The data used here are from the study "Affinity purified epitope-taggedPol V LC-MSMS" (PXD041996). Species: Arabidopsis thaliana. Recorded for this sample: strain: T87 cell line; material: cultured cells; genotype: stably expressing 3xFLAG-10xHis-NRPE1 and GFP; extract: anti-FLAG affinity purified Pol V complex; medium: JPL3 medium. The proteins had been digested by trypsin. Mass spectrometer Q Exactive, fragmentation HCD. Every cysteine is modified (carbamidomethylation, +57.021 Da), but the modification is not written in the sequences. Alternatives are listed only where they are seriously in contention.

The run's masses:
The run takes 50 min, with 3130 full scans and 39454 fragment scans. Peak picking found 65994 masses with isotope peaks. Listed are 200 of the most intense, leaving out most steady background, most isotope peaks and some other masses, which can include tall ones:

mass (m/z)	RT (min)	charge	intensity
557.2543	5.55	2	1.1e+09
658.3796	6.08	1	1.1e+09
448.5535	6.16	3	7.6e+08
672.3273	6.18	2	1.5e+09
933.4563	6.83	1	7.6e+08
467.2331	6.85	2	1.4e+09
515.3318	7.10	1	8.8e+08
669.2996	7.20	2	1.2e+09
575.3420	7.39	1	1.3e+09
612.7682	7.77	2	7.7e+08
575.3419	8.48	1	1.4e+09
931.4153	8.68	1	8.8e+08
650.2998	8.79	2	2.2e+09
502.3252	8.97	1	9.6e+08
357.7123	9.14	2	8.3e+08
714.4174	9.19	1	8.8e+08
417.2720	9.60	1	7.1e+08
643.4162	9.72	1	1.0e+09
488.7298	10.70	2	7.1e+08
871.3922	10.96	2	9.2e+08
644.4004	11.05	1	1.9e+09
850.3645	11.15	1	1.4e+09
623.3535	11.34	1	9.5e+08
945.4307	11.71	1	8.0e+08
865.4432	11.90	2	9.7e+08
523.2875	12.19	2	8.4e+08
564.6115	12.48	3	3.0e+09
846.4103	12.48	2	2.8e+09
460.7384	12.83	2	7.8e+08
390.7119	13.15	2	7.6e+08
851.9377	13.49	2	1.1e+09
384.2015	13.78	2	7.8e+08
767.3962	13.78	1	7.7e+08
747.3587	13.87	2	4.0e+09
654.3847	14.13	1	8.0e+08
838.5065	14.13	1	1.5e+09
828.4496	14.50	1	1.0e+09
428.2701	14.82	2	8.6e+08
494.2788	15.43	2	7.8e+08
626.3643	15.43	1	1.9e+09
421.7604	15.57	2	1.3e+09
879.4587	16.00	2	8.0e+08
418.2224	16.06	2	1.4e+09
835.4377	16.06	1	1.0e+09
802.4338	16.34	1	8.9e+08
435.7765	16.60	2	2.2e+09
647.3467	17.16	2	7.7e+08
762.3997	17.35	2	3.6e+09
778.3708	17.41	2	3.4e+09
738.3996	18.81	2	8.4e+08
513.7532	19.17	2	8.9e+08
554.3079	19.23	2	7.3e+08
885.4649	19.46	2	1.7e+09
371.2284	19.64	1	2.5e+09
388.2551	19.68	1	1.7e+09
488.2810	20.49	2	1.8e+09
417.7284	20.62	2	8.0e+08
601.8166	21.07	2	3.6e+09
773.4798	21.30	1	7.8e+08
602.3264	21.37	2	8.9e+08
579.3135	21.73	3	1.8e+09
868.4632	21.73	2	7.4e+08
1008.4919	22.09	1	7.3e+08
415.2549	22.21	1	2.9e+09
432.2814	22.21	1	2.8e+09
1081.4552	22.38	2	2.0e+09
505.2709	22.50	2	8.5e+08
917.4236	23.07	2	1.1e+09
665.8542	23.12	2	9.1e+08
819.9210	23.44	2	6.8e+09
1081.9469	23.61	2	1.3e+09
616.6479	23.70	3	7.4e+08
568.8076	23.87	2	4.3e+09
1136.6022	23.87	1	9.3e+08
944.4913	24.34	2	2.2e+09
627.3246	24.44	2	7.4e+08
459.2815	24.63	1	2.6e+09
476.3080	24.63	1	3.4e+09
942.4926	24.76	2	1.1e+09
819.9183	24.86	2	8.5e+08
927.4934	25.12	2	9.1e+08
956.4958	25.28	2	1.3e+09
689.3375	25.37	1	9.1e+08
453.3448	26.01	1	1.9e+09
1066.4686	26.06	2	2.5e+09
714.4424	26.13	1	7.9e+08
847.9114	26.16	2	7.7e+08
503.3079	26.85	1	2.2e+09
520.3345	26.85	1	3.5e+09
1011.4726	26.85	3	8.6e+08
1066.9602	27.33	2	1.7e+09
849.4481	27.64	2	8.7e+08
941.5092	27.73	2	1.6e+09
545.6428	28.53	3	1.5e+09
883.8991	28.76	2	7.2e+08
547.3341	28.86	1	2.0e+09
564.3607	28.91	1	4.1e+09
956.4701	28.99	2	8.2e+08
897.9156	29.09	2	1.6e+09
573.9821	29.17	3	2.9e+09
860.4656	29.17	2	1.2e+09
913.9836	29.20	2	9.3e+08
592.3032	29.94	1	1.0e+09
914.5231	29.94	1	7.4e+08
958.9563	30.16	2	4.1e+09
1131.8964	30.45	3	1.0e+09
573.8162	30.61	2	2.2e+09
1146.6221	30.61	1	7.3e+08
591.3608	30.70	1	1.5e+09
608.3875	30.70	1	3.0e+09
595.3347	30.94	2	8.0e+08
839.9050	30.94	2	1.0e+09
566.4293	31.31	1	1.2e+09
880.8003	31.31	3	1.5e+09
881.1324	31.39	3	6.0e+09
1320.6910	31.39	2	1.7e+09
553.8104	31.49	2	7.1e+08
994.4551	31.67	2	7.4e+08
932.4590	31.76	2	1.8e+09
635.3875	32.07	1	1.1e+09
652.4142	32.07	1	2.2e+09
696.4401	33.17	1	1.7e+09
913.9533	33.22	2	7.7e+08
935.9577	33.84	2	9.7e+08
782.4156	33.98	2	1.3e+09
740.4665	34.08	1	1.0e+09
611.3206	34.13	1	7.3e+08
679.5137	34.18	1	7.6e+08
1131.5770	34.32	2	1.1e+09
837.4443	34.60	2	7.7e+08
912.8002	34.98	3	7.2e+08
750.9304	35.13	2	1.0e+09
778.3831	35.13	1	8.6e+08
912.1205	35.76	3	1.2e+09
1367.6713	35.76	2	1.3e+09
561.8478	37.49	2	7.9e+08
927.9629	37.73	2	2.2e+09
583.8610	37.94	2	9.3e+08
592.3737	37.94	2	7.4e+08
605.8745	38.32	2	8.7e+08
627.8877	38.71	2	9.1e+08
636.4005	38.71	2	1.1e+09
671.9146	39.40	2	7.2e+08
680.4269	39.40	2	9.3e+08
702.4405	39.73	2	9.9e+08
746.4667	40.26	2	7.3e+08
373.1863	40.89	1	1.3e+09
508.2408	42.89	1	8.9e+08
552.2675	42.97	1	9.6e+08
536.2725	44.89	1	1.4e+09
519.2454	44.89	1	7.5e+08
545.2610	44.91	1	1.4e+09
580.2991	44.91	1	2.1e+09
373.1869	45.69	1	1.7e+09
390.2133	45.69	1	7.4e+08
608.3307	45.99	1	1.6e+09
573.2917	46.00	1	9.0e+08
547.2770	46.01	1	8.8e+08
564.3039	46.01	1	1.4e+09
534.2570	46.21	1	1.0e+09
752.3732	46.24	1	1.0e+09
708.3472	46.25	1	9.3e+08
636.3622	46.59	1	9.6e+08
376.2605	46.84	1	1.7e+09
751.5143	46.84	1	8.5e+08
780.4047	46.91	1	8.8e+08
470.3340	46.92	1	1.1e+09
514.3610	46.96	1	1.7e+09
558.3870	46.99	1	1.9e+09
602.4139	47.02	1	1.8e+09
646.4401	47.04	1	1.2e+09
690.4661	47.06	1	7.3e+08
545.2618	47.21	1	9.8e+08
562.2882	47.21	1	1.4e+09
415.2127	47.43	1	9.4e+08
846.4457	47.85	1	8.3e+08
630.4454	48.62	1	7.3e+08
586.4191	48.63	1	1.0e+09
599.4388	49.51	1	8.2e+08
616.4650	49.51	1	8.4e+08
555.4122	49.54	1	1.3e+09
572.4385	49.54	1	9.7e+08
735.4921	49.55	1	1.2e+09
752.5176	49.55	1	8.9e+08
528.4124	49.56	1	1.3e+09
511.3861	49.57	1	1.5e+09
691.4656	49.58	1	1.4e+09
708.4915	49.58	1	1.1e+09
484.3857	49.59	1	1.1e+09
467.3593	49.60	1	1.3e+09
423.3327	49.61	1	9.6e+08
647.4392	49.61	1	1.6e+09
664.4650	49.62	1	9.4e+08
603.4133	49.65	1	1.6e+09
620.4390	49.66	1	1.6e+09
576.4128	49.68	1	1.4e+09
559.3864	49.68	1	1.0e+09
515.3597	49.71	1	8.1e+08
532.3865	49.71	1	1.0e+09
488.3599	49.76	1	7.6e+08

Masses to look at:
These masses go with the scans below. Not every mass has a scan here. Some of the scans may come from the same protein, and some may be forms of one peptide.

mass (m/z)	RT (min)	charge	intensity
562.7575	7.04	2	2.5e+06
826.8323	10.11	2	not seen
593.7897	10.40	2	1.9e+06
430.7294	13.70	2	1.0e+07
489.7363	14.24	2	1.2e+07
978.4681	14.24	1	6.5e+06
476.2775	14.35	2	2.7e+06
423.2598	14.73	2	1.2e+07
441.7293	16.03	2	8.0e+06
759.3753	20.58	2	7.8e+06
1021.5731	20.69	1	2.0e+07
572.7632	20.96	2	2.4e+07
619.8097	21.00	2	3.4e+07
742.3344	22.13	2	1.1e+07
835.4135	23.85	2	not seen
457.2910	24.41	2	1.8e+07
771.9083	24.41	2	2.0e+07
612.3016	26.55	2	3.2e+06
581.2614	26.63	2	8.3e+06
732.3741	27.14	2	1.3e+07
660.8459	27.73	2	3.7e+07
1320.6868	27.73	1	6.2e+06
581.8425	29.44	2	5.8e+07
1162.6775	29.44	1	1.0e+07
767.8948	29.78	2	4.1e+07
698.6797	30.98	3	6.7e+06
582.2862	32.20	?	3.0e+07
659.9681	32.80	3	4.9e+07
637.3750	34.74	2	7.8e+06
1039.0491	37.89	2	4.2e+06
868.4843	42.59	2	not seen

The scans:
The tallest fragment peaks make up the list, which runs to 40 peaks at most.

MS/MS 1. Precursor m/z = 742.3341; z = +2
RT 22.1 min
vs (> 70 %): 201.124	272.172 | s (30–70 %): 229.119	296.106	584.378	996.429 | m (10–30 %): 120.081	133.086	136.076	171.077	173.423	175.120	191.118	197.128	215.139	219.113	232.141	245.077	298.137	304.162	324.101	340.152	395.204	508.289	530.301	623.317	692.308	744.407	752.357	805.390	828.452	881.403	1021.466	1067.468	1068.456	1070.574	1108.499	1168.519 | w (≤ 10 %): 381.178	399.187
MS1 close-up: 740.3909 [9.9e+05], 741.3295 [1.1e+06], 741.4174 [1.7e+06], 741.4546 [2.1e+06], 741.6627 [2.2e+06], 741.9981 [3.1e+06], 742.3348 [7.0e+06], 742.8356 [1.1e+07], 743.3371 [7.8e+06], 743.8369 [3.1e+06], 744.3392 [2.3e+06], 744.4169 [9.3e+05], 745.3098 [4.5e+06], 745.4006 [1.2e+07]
Matched peaks:
y1 +R	175.120
y2 +G	232.141
y3 +Y	395.204
y4 +L	508.289
y5 +D	623.317
y6 +E	752.357
y7 +E	881.403
y8 +D	996.429
y9 +A	1067.468
y10 +T	1168.519
b2 +DL	229.119
b3-H2O	298.137
b4-H2O	399.187
a2	201.124
internal-DE	245.077
imm Y	136.076
Call: DLSTADEEDLYGR
Chance of being right: 99%
Protein: 26S proteasome regulatory subunit 6B homolog (RPT3, Q9SEI4)

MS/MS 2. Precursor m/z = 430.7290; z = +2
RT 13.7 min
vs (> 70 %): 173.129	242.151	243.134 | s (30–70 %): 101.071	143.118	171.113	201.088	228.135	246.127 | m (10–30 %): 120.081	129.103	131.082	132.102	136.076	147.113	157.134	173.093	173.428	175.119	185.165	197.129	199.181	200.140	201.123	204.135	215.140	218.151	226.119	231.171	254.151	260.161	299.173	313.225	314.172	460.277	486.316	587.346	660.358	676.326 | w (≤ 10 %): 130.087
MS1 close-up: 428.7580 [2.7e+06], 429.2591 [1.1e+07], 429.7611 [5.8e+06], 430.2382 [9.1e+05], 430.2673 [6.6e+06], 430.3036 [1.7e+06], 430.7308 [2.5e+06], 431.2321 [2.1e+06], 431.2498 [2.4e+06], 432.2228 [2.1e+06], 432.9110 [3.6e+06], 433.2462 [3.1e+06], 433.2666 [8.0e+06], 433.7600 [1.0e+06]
Matched peaks:
y1 +R	175.119
y6	676.326
a2	157.134
Call: ALDLDSAR
Chance of being right: 65%
Alternatives: SLAGDVNGK (5%); anything else (30%)
Protein: U4/U6 small nuclear ribonucleoprotein Prp31 homolog (PRP31, Q8RXN6), if the peptide is right

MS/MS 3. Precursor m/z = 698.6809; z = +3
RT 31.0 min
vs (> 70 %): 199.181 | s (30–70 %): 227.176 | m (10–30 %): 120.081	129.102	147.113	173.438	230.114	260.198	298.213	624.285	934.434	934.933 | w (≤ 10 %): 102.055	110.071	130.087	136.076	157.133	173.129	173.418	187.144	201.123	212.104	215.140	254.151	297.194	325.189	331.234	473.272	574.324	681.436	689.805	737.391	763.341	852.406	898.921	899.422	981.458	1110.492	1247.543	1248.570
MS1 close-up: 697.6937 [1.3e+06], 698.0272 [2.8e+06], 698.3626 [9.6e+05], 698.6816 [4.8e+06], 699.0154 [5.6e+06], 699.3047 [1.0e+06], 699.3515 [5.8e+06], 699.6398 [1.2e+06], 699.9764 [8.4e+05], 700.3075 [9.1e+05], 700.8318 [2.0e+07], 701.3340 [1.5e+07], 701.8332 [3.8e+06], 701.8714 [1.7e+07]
Matched peaks:
y1 +K	147.113
y2 +L	260.198
y3 +A	331.234
y5 +NE	574.324
y6 +Y	737.391
y7 +D	852.406
y8 +E	981.458
y9 +E	1110.492
y10 +H	1247.543
y10²⁺	624.285
y11²⁺ +M	689.805
y12²⁺ +F	763.341
y15²⁺ +GTI	898.921
y16²⁺ +A	934.434
b2 +LI	227.176
b3 +A	298.213
y1-H2O	129.102
y1-NH3	130.087
a2	199.181
internal-TI-CO	187.144
internal-AGT-H2O	212.104
internal-TI	215.140
internal-AGT	230.114
imm E	102.055
imm H	110.071
imm F	120.081
imm Y	136.076
y15²⁺ 13C	899.422
y16²⁺ 13C	934.933
Call: LIAGTIFMHEEDYNEALK
Chance of being right: 99%
Protein: Coatomer subunit epsilon-1 (At1g30630, Q9SA78)

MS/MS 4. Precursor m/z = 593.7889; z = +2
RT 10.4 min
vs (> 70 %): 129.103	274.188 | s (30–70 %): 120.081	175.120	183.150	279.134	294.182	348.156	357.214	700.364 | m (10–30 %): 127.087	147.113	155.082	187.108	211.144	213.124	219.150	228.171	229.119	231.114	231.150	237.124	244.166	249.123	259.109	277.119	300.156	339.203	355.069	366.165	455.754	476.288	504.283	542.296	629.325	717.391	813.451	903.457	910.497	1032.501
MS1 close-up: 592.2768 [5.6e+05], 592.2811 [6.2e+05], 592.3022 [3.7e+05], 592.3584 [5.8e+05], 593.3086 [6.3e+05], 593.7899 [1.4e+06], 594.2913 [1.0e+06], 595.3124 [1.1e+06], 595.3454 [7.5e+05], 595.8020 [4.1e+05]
Matched peaks:
y1 +R	175.120
y6	717.391
y8 +GE	903.457
y9 +E	1032.501
b2 +GP	155.082
y6-NH3	700.364
a2	127.087
Call: GPEGETQVVDR
Chance of being right: 90%
Protein: DNA-directed RNA polymerase III subunit 2 (NRPC2, F4KD38)

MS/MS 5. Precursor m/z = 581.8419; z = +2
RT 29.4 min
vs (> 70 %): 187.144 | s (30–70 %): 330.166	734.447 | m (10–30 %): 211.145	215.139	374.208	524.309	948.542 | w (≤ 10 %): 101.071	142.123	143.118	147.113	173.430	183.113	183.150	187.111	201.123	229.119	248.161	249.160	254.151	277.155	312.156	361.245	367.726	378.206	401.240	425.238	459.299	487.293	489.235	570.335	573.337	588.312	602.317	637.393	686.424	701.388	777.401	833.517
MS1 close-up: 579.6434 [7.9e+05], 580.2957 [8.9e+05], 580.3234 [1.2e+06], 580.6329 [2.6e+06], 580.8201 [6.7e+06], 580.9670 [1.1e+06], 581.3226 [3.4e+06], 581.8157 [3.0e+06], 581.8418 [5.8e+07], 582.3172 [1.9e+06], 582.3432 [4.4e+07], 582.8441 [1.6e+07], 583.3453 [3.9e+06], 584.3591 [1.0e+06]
Matched peaks:
y1 +K	147.113
y2 +T	248.161
y3 +I	361.245
y4 +Y	524.309
y5 +I	637.393
y6 +P	734.447
y6²⁺	367.726
y7 +V	833.517
y8 +D	948.542
b2 +TL	215.139
b3 +D	330.166
b3-H2O	312.156
a2	187.144
internal-PI-CO	183.150
internal-LD-CO	201.123
internal-PI	211.145
internal-LD	229.119
internal-IY-CO	249.160
internal-IY	277.155
internal-PIY	374.208
internal-YIT	378.206
internal-LDVP	425.238
internal-PIYI	487.293
Call: TLDVPIYITK
Chance of being right: 99%
Protein: Coatomer subunit alpha-1 (At1g62020, Q94A40) (or a close relative)

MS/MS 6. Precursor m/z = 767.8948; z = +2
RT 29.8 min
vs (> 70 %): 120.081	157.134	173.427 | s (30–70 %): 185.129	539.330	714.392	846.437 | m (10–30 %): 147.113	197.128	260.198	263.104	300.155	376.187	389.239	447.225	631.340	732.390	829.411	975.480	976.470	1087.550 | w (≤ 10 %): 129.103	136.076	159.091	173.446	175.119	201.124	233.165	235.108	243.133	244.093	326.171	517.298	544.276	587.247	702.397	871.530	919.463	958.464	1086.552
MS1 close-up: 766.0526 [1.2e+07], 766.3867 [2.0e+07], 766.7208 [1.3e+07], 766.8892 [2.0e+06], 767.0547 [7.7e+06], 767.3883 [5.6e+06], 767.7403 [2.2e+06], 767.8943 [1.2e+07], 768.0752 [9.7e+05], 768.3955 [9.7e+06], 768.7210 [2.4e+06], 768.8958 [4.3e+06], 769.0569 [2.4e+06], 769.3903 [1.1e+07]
Matched peaks:
y1 +K	147.113
y2 +L	260.198
y3 +E	389.239
y4 +Q	517.298
y5 +N	631.340
y6 +T	732.390
y7 +N	846.437
y8 +E	975.480
b2 +AL	185.129
b4 +FD	447.225
y1-H2O	129.103
y7-NH3	829.411
a2	157.134
internal-FD-CO	235.108
internal-LE	243.133
internal-EN	244.093
internal-FD	263.104
internal-LFD	376.187
imm F	120.081
Call: ALFDLENTNQELK
Chance of being right: 99%
Protein: Small ribosomal subunit protein eS7x (RPS7C, Q8LD03) (or a close relative)

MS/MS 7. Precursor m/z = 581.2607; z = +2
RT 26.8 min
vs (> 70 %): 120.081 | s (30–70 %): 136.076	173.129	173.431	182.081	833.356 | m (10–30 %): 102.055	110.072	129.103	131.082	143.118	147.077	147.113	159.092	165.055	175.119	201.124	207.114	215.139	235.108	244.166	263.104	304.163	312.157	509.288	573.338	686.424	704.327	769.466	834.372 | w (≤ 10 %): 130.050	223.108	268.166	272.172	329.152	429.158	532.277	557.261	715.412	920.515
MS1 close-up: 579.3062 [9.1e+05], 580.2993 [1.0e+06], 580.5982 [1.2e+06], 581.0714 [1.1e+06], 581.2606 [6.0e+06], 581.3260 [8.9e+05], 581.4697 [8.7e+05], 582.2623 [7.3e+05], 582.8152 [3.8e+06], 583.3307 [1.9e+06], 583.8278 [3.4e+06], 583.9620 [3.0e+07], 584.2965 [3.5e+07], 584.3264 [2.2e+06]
Matched peaks:
y1 +Y	182.081
y2 +F	329.152
b5	557.261
b6 +F	704.327
b7 +E	833.356
imm E	102.055
imm F	120.081
imm Y	136.076
Call: KPDTDFEFY
Chance of being right: 99%
Protein: 26S proteasome regulatory subunit 6B homolog (RPT3, Q9SEI4)

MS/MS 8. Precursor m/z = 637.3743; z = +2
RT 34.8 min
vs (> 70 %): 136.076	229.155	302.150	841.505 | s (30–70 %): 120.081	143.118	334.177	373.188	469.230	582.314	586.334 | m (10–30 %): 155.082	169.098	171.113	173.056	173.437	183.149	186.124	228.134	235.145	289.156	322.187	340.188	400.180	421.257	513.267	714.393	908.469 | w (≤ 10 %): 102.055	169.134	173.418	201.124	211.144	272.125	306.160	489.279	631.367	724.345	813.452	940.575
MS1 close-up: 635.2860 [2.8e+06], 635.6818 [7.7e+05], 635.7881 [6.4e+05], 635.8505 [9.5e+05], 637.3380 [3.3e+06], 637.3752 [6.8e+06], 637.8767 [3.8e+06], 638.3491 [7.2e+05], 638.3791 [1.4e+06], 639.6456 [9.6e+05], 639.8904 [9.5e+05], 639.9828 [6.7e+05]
Matched peaks:
y5	631.367
y7 +PI	841.505
y7²⁺	421.257
y8 +V	940.575
b2 +AV	171.113
b3 +Y	334.177
a2	143.118
internal-PIE	340.188
internal-PIEE	469.230
internal-PIEEI	582.314
imm E	102.055
imm Y	136.076
Call: AVYVPIEEILK
Chance of being right: 50%
Alternatives: anything else (50%)
Protein: Delta-1-pyrroline-5-carboxylate dehydrogenase 12A1, mitochondrial (ALDH12A1, Q8VZC3), if the peptide is right

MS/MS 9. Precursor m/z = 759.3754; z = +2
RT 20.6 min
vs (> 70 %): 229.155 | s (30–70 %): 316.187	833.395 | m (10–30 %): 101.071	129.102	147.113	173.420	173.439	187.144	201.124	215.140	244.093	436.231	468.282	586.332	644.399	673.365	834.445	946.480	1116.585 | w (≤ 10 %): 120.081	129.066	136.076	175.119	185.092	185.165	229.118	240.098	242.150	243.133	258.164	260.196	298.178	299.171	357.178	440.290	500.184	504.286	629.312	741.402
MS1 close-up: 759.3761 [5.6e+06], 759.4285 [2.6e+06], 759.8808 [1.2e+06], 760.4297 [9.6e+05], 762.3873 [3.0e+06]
Matched peaks:
y1 +R	175.119
y5	586.332
y6 +S	673.365
y7 +C	833.395
y8 +L	946.480
y10 +GL	1116.585
b2 +GA	129.066
b3 +D	244.093
y12-NH3²⁺	629.312
a2	101.071
Call: GADASGLLCSPSQVR
Chance of being right: 99%
Protein: Coatomer subunit alpha-1 (At1g62020, Q94A40)

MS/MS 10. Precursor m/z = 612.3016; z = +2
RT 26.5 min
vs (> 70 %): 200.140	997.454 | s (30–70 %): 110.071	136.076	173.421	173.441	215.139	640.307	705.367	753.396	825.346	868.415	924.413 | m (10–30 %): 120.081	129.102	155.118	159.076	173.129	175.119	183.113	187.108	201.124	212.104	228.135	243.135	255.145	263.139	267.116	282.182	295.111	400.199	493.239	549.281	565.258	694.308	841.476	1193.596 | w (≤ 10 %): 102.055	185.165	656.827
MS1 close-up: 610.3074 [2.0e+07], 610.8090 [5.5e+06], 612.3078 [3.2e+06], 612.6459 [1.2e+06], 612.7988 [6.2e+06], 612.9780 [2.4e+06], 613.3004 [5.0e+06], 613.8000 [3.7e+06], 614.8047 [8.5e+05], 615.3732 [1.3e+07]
Matched peaks:
y1 +R	175.119
y4 +QMM	565.258
y5 +E	694.308
y6 +M	825.346
y7 +V	924.413
b2 +VS	187.108
b3-H2O	282.182
imm E	102.055
Call: VSIVMEQMMR
Chance of being right: 99%
Protein: Delta-1-pyrroline-5-carboxylate dehydrogenase 12A1, mitochondrial (ALDH12A1, Q8VZC3)

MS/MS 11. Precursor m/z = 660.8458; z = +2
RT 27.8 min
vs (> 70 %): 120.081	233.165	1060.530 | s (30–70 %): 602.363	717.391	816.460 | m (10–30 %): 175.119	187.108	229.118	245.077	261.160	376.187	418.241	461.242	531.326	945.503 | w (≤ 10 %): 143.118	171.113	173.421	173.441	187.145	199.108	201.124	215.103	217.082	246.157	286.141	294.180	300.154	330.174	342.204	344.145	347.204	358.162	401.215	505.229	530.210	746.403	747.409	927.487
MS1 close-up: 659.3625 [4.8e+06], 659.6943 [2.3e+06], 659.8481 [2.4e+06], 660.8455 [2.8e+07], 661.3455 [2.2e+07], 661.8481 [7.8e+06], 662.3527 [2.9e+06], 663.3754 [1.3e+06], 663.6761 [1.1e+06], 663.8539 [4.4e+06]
Matched peaks:
y1 +R	175.119
y2 +A	246.157
y3 +T	347.204
y4 +A	418.241
y5 +I	531.326
y6 +A	602.363
y7 +D	717.391
y8 +V	816.460
y9 +E	945.503
y10 +D	1060.530
b2 +FI	261.160
b3 +D	376.187
b4 +E	505.229
y3-NH3	330.174
y4-NH3	401.215
y9-H2O	927.487
a2	233.165
internal-VD-CO	187.108
internal-ID-CO	201.124
internal-VD	215.103
internal-DE-CO	217.082
internal-ID	229.118
internal-DE	245.077
internal-VDA	286.141
internal-DAI	300.154
internal-DEV	344.145
internal-IDE	358.162
imm F	120.081
Call: FIDEVDAIATAR
Chance of being right: 99%
Protein: 26S proteasome regulatory subunit 6B homolog (RPT3, Q9SEI4)

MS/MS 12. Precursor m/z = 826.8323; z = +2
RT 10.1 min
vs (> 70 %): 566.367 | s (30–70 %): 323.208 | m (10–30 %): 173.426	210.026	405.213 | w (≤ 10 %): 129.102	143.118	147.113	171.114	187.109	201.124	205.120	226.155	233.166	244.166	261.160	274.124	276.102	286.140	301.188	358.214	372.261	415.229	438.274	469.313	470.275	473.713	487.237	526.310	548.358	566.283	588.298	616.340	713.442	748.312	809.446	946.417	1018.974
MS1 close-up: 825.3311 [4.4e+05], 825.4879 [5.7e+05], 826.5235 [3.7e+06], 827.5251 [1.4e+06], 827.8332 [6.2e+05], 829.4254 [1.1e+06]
Matched peaks: none
Call: no confident match

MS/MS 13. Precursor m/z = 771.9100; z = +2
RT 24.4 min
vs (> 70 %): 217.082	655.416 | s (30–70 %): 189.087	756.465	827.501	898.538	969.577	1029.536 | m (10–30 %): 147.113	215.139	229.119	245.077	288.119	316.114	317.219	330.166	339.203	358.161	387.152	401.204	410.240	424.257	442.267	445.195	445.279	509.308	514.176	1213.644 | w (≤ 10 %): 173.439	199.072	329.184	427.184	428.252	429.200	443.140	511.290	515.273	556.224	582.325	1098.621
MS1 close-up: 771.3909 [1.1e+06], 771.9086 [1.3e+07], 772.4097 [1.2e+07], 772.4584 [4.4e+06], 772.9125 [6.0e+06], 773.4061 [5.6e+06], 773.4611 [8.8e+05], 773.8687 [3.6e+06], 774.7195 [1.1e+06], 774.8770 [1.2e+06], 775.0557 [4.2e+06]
Matched peaks:
y1 +K	147.113
y3 +AV	317.219
y4 +Q	445.279
y6 +PL	655.416
y7 +T	756.465
y8 +A	827.501
y9 +A	898.538
y10 +A	969.577
y11 +E	1098.621
y12 +D	1213.644
b2 +SE	217.082
b3 +I	330.166
b4 +D	445.195
y4-NH3	428.252
b2-H2O	199.072
b4-H2O	427.184
b5-H2O	556.224
a2	189.087
internal-ID	229.119
internal-DE	245.077
internal-DEA	316.114
internal-PLQ	339.203
internal-EID	358.161
internal-DEAA	387.152
internal-PLQA	410.240
internal-IDEA	429.200
internal-PLQAV	509.308
Call: SEIDEAAATPLQAVK
Chance of being right: 99%
Protein: Coatomer subunit epsilon-1 (At1g30630, Q9SA78)

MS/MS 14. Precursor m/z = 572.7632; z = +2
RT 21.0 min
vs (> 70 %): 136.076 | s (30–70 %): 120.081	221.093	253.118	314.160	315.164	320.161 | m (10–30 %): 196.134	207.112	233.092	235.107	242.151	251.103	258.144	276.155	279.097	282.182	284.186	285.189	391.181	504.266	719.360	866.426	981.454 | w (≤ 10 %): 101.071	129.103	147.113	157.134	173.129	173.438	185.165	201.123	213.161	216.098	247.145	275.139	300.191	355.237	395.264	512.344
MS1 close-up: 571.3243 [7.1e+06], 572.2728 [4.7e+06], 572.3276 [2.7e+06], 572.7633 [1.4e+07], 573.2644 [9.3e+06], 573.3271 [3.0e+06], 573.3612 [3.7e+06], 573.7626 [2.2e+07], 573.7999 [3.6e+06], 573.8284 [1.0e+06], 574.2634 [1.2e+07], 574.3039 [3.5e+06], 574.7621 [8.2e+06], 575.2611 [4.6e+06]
Matched peaks:
y1 +K	147.113
y2 +E	276.155
y3 +D	391.181
y4 +L	504.266
y6 +SQ	719.360
y7 +F	866.426
y8 +D	981.454
b2 +YD	279.097
y1-H2O	129.103
y2-H2O	258.144
a2	251.103
internal-FS-CO	207.112
internal-SQ	216.098
internal-FS	235.107
internal-QL	242.151
imm Q	101.071
imm F	120.081
imm Y	136.076
Call: YDFSQLDEK
Chance of being right: 99%
Protein: Coatomer subunit alpha-1 (At1g62020, Q94A40)

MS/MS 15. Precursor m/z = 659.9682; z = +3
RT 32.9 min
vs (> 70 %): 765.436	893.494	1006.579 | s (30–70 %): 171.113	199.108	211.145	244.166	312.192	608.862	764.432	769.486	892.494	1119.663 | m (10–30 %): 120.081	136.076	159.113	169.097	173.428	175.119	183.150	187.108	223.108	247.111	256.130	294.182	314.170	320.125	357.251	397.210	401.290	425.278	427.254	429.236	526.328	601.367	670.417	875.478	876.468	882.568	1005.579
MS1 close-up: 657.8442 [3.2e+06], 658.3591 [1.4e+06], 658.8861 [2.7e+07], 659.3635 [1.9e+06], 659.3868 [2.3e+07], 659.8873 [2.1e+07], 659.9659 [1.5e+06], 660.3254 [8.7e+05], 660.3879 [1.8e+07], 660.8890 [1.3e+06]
Matched peaks: none
Call: unidentified
Some peaks fit a peptide that may have been co-isolated: TPLLQYAEIIR (2+), giving y1 175.119, b2 199.108, b3 312.192, y3 401.290, b4 425.278, y5 601.367, y6 764.432, y7 892.494, y8 1005.579

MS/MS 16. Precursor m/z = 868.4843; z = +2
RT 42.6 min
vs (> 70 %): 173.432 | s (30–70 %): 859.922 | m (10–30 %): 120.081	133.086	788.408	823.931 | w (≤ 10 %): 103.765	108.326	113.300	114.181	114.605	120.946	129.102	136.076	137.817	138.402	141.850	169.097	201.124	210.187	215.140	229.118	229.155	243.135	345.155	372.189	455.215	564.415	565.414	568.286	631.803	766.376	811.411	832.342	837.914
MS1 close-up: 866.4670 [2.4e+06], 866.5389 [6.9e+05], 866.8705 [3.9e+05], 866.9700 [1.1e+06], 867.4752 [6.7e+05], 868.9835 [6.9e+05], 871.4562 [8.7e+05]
Matched peaks: none
Call: no confident match

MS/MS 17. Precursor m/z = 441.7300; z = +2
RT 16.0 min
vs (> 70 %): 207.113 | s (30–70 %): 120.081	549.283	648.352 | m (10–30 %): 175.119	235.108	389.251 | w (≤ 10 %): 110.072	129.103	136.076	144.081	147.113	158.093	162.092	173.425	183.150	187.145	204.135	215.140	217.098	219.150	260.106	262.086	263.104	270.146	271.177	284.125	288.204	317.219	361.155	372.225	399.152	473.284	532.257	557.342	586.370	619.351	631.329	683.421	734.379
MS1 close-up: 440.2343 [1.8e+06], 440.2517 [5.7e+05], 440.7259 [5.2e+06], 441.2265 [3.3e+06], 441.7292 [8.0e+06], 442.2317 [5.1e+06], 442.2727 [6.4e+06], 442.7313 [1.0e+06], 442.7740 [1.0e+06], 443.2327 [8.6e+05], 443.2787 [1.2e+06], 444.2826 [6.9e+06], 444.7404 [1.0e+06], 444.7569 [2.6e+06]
Matched peaks:
y1 +R	175.119
y2 +L	288.204
y3 +T	389.251
y4 +C	549.283
y5 +V	648.352
b2 +SF	235.108
y1-NH3	158.093
y2-NH3	271.177
y3-NH3	372.225
y4-NH3	532.257
y5-NH3	631.329
b2-H2O	217.098
a2	207.113
internal-TL-CO	187.145
internal-TL	215.140
internal-VC	260.106
internal-CT	262.086
internal-VCT	361.155
imm F	120.081
Call: SFVCTLR
Chance of being right: 99%
Protein: Aconitate hydratase 2, mitochondrial (ACO2, Q94A28)

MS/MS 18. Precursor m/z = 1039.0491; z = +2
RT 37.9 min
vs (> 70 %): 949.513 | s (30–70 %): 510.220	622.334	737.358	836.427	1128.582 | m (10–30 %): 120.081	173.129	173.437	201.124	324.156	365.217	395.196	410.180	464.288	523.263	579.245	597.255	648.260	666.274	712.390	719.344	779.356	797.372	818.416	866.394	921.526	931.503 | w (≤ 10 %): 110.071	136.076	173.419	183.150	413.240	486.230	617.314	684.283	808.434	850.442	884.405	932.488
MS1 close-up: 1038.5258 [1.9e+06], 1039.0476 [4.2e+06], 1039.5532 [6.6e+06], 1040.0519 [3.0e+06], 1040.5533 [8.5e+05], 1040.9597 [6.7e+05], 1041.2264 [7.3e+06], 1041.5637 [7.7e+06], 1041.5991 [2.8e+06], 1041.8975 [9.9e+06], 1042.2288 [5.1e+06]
Matched peaks:
y11	1128.582
b4	410.180
b5 +L	523.263
b6 +V	622.334
b7 +D	737.358
b8 +V	836.427
b9 +L	949.513
b7-H2O	719.344
b8-H2O	818.416
b9-H2O	931.503
b9-NH3	932.488
a8	808.434
internal-SI-CO	173.129
internal-SI	201.124
internal-PPE	324.156
internal-PPEA	395.196
internal-PPEAD	510.220
internal-PPEADS	597.255
imm H	110.071
Call: HSNALVDVLPPEADSSISLL
Chance of being right: 90%
Protein: 26S proteasome regulatory subunit 6B homolog (RPT3, Q9SEI4)

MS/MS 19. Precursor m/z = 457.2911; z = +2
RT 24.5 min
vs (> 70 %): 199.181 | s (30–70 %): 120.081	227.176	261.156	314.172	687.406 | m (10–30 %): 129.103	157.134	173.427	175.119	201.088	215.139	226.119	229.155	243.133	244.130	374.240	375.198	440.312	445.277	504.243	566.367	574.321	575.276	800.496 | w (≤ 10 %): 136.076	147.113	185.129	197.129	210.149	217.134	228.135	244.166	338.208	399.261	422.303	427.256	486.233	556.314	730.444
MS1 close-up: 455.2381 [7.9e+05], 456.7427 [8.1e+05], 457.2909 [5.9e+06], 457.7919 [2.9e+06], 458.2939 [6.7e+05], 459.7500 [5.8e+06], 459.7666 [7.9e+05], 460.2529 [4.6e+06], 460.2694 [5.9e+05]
Matched peaks:
y1 +K	147.113
y2 +N	261.156
y3 +L	374.240
y4 +A	445.277
y5 +E	574.321
y6 +L	687.406
y7 +L	800.496
b2 +LL	227.176
y1-H2O	129.103
y2-NH3	244.130
y5-H2O	556.314
a2	199.181
internal-AL-CO	157.134
internal-AL	185.129
internal-EA	201.088
internal-LE-CO	215.139
internal-LN	228.135
internal-LE	243.133
internal-LEA	314.172
internal-LLEA	427.256
Call: LLLEALNK
Chance of being right: 99%
Protein: Coatomer subunit epsilon-1 (At1g30630, Q9SA78) (or a close relative)

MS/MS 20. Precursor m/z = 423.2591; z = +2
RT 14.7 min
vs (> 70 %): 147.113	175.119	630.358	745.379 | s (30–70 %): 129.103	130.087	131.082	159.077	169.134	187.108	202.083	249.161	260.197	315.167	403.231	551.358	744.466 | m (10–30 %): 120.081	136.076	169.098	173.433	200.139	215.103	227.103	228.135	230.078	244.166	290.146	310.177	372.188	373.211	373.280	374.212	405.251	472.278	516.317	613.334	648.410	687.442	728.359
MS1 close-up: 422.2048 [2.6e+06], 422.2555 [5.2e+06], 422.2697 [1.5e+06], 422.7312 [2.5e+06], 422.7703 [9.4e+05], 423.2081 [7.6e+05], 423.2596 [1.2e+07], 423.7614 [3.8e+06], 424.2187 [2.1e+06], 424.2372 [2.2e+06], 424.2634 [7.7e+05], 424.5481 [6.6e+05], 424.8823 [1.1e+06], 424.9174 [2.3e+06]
Matched peaks:
y1 +K	147.113
y2 +L	260.197
y3 +L	373.280
y6 +SNL	687.442
y7 +G	744.466
b2 +TG	159.077
y1-H2O	129.103
y1-NH3	130.087
a2	131.082
internal-SNL	315.167
internal-GSNL	372.188
Call: TGSNLLLK
Chance of being right: 98%
Protein: Pentatricopeptide repeat-containing protein At4g35850, mitochondrial (At4g35850, Q8VYR5)

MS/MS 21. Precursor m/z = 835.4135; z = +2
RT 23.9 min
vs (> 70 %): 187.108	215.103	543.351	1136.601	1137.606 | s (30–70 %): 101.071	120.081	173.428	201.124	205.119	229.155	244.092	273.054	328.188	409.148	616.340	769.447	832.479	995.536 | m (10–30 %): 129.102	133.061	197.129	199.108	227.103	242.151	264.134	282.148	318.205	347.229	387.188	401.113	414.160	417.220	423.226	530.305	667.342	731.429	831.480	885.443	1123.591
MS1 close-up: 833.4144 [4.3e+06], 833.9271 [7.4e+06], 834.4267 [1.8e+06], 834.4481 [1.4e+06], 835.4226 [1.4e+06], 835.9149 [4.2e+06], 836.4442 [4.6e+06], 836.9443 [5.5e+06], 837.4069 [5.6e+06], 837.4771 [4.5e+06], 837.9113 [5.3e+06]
Matched peaks:
y5	667.342
y7 +FA	885.443
y1-H2O	129.102
a1	101.071
imm F	120.081
Call: QGNSGIVEFAYQQTK
Chance of being right: 60%
Alternatives: anything else (40%)
Protein: Coatomer subunit alpha-1 (At1g62020, Q94A40), if the peptide is right

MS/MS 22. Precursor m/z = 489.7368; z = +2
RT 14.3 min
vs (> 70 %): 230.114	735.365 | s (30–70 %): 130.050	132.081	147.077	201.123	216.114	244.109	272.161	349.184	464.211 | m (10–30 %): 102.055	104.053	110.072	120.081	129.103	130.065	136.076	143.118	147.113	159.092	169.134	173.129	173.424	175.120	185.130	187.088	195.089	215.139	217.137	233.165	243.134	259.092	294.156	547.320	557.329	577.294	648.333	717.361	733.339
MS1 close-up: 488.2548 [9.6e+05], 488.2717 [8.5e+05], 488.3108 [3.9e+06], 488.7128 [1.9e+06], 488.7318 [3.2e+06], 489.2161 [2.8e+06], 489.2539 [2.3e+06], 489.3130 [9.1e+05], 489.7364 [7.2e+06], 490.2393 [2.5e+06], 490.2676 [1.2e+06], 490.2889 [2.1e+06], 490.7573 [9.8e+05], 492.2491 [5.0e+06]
Matched peaks:
y1 +R	175.120
y3 +SS	349.184
y4 +D	464.211
y5 +I	577.294
y6 +A	648.333
y7 +S	735.365
b2 +GW	244.109
y7-H2O	717.361
a2	216.114
internal-SAI	272.161
imm W	159.092
Call: GWSAIDSSR
Chance of being right: 99%
Protein: Pentatricopeptide repeat-containing protein At4g35850, mitochondrial (At4g35850, Q8VYR5)

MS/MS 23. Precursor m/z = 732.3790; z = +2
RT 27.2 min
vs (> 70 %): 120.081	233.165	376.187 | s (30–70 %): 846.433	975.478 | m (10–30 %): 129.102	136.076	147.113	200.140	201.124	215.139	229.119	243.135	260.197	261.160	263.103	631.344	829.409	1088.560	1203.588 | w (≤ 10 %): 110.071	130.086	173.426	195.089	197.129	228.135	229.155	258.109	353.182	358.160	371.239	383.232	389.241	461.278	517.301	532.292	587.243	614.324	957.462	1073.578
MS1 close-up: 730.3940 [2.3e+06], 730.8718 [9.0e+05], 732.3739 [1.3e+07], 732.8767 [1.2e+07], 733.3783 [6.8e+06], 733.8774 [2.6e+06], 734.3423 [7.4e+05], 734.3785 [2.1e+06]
Compared with scan 6, the neutral mass is about 71.03 Da lighter. Recurring here: that scan's y1, y2, y3, y4, y5, y7 and y8. Moved by the same mass: scan 6's b4 to 376.187 (b3 here).
Matched peaks:
y1 +K	147.113
y2 +L	260.197
y3 +E	389.241
y4 +Q	517.301
y5 +N	631.344
y7 +NT	846.433
y8 +E	975.478
y9 +L	1088.560
y10 +D	1203.588
b2 +LF	261.160
b3 +D	376.187
y1-H2O	129.102
y1-NH3	130.086
y7-NH3	829.409
y8-H2O	957.462
a2	233.165
internal-DL-CO	201.124
internal-LE-CO	215.139
internal-DL	229.119
internal-LE	243.135
internal-QE	258.109
internal-FD	263.103
internal-DLE	358.160
imm F	120.081
Call: LFDLENTNQELK
Chance of being right: 90%
Protein: Small ribosomal subunit protein eS7x (RPS7C, Q8LD03) (or a close relative)

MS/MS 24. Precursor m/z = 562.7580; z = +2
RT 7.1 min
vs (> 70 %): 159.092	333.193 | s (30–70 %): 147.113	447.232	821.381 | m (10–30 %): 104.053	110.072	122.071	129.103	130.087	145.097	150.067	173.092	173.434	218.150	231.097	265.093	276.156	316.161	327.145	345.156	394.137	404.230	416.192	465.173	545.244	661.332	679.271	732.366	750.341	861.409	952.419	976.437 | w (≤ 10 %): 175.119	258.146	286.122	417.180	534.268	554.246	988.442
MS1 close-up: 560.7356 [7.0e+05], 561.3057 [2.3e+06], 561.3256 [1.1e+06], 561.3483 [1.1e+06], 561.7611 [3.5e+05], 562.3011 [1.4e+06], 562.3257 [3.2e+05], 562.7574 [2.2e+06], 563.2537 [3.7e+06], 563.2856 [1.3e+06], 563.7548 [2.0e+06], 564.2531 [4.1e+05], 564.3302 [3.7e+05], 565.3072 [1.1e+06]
Matched peaks:
y1 +K	147.113
y4 +HSY	534.268
y6 +SE	750.341
y7 +A	821.381
y8 +M	952.419
b2 +AT	173.092
y1-H2O	129.103
y1-NH3	130.087
b3-H2O	286.122
a2	145.097
prec-NH3²⁺	554.246
imm M	104.053
imm H	110.072
Call: ATMASEHSYK
Chance of being right: 99%
Protein: Aconitate hydratase 2, mitochondrial (ACO2, Q94A28)

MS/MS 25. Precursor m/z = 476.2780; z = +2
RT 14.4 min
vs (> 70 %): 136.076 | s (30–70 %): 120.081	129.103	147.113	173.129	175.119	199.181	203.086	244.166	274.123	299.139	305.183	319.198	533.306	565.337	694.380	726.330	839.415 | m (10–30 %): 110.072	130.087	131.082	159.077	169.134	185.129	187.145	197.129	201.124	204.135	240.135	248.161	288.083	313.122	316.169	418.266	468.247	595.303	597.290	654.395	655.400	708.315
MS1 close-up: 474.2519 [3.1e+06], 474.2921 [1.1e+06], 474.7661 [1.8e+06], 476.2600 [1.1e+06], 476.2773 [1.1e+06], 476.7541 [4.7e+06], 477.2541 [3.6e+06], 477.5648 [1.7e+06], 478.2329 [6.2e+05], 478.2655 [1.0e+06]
Matched peaks:
y1 +K	147.113
y2 +P	244.166
b6	595.303
y1-H2O	129.103
y1-NH3	130.087
imm H	110.072
Call: AAHMLALPK
Chance of being right: 90%
Protein: Delta-1-pyrroline-5-carboxylate dehydrogenase 12A1, mitochondrial (ALDH12A1, Q8VZC3)

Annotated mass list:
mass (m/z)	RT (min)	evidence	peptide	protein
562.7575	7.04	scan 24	ATMASEHSYK	ACO2
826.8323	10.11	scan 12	no label	-
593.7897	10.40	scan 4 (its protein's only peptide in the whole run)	GPEGETQVVDR	NRPC2 (rests on one peptide)
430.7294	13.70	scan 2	ALDLDSAR (uncertain)	PRP31, if the peptide is right
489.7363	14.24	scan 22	GWSAIDSSR	At4g35850
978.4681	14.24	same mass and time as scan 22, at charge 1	GWSAIDSSR	At4g35850
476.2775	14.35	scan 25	AAHMLALPK	ALDH12A1
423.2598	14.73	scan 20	TGSNLLLK	At4g35850
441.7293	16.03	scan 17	SFVCTLR	ACO2
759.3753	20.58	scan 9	GADASGLLCSPSQVR	At1g62020
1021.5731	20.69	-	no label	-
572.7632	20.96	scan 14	YDFSQLDEK	At1g62020
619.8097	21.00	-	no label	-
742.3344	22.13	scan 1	DLSTADEEDLYGR	RPT3
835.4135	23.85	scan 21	QGNSGIVEFAYQQTK (uncertain)	At1g62020, if the peptide is right
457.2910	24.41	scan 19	LLLEALNK	At1g30630 (or a close relative)
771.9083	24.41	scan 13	SEIDEAAATPLQAVK	At1g30630
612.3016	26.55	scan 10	VSIVMEQMMR	ALDH12A1
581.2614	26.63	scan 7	KPDTDFEFY	RPT3
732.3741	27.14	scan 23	LFDLENTNQELK	RPS7C (or a close relative)
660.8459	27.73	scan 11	FIDEVDAIATAR	RPT3
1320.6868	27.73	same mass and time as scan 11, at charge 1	FIDEVDAIATAR	RPT3
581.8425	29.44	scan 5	TLDVPIYITK	At1g62020 (or a close relative)
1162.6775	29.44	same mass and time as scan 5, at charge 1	TLDVPIYITK	At1g62020 (or a close relative)
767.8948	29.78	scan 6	ALFDLENTNQELK	RPS7C (or a close relative)
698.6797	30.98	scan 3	LIAGTIFMHEEDYNEALK	At1g30630
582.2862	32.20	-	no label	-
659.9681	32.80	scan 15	no label	-
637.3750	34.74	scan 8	AVYVPIEEILK (uncertain)	ALDH12A1, if the peptide is right
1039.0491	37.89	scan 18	HSNALVDVLPPEADSSISLL	RPT3
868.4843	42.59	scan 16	no label	-

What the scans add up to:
- Scans 1, 7, 11 and 18: 4 peptides of 26S proteasome regulatory subunit 6B homolog (RPT3, Q9SEI4). These scans cover residues 21-33, 125-144, 253-264 and 399-407 of its 408 residues.
- Scans 3, 13 and 19: 3 peptides of Coatomer subunit epsilon-1 (At1g30630, Q9SA78). These scans cover residues 61-75, 111-128 and 228-235 of its 292 residues. 1 of the peptides could also come from a close relative.
- Scans 5, 9 and 14: 3 peptides of Coatomer subunit alpha-1 (At1g62020, Q94A40). These scans cover residues 565-574, 997-1005 and 1202-1216 of its 1216 residues. 1 of the peptides could also come from a close relative. Scan 21 may belong here too.
- Scans 6 and 23: 2 peptides of Small ribosomal subunit protein eS7x (RPS7C, Q8LD03). These scans cover residues 26-38 of its 190 residues. Each could also come from a close relative.
- Scans 10 and 25: 2 peptides of Delta-1-pyrroline-5-carboxylate dehydrogenase 12A1, mitochondrial (ALDH12A1, Q8VZC3). These scans cover residues 125-133 and 235-244 of its 556 residues. Scan 8 may belong here too.
- Scans 17 and 24: 2 peptides of Aconitate hydratase 2, mitochondrial (ACO2, Q94A28). These scans cover residues 96-105 and 963-969 of its 995 residues.
- Scans 20 and 22: 2 peptides of Pentatricopeptide repeat-containing protein At4g35850, mitochondrial (At4g35850, Q8VYR5). These scans cover residues 214-222 and 366-373 of its 444 residues.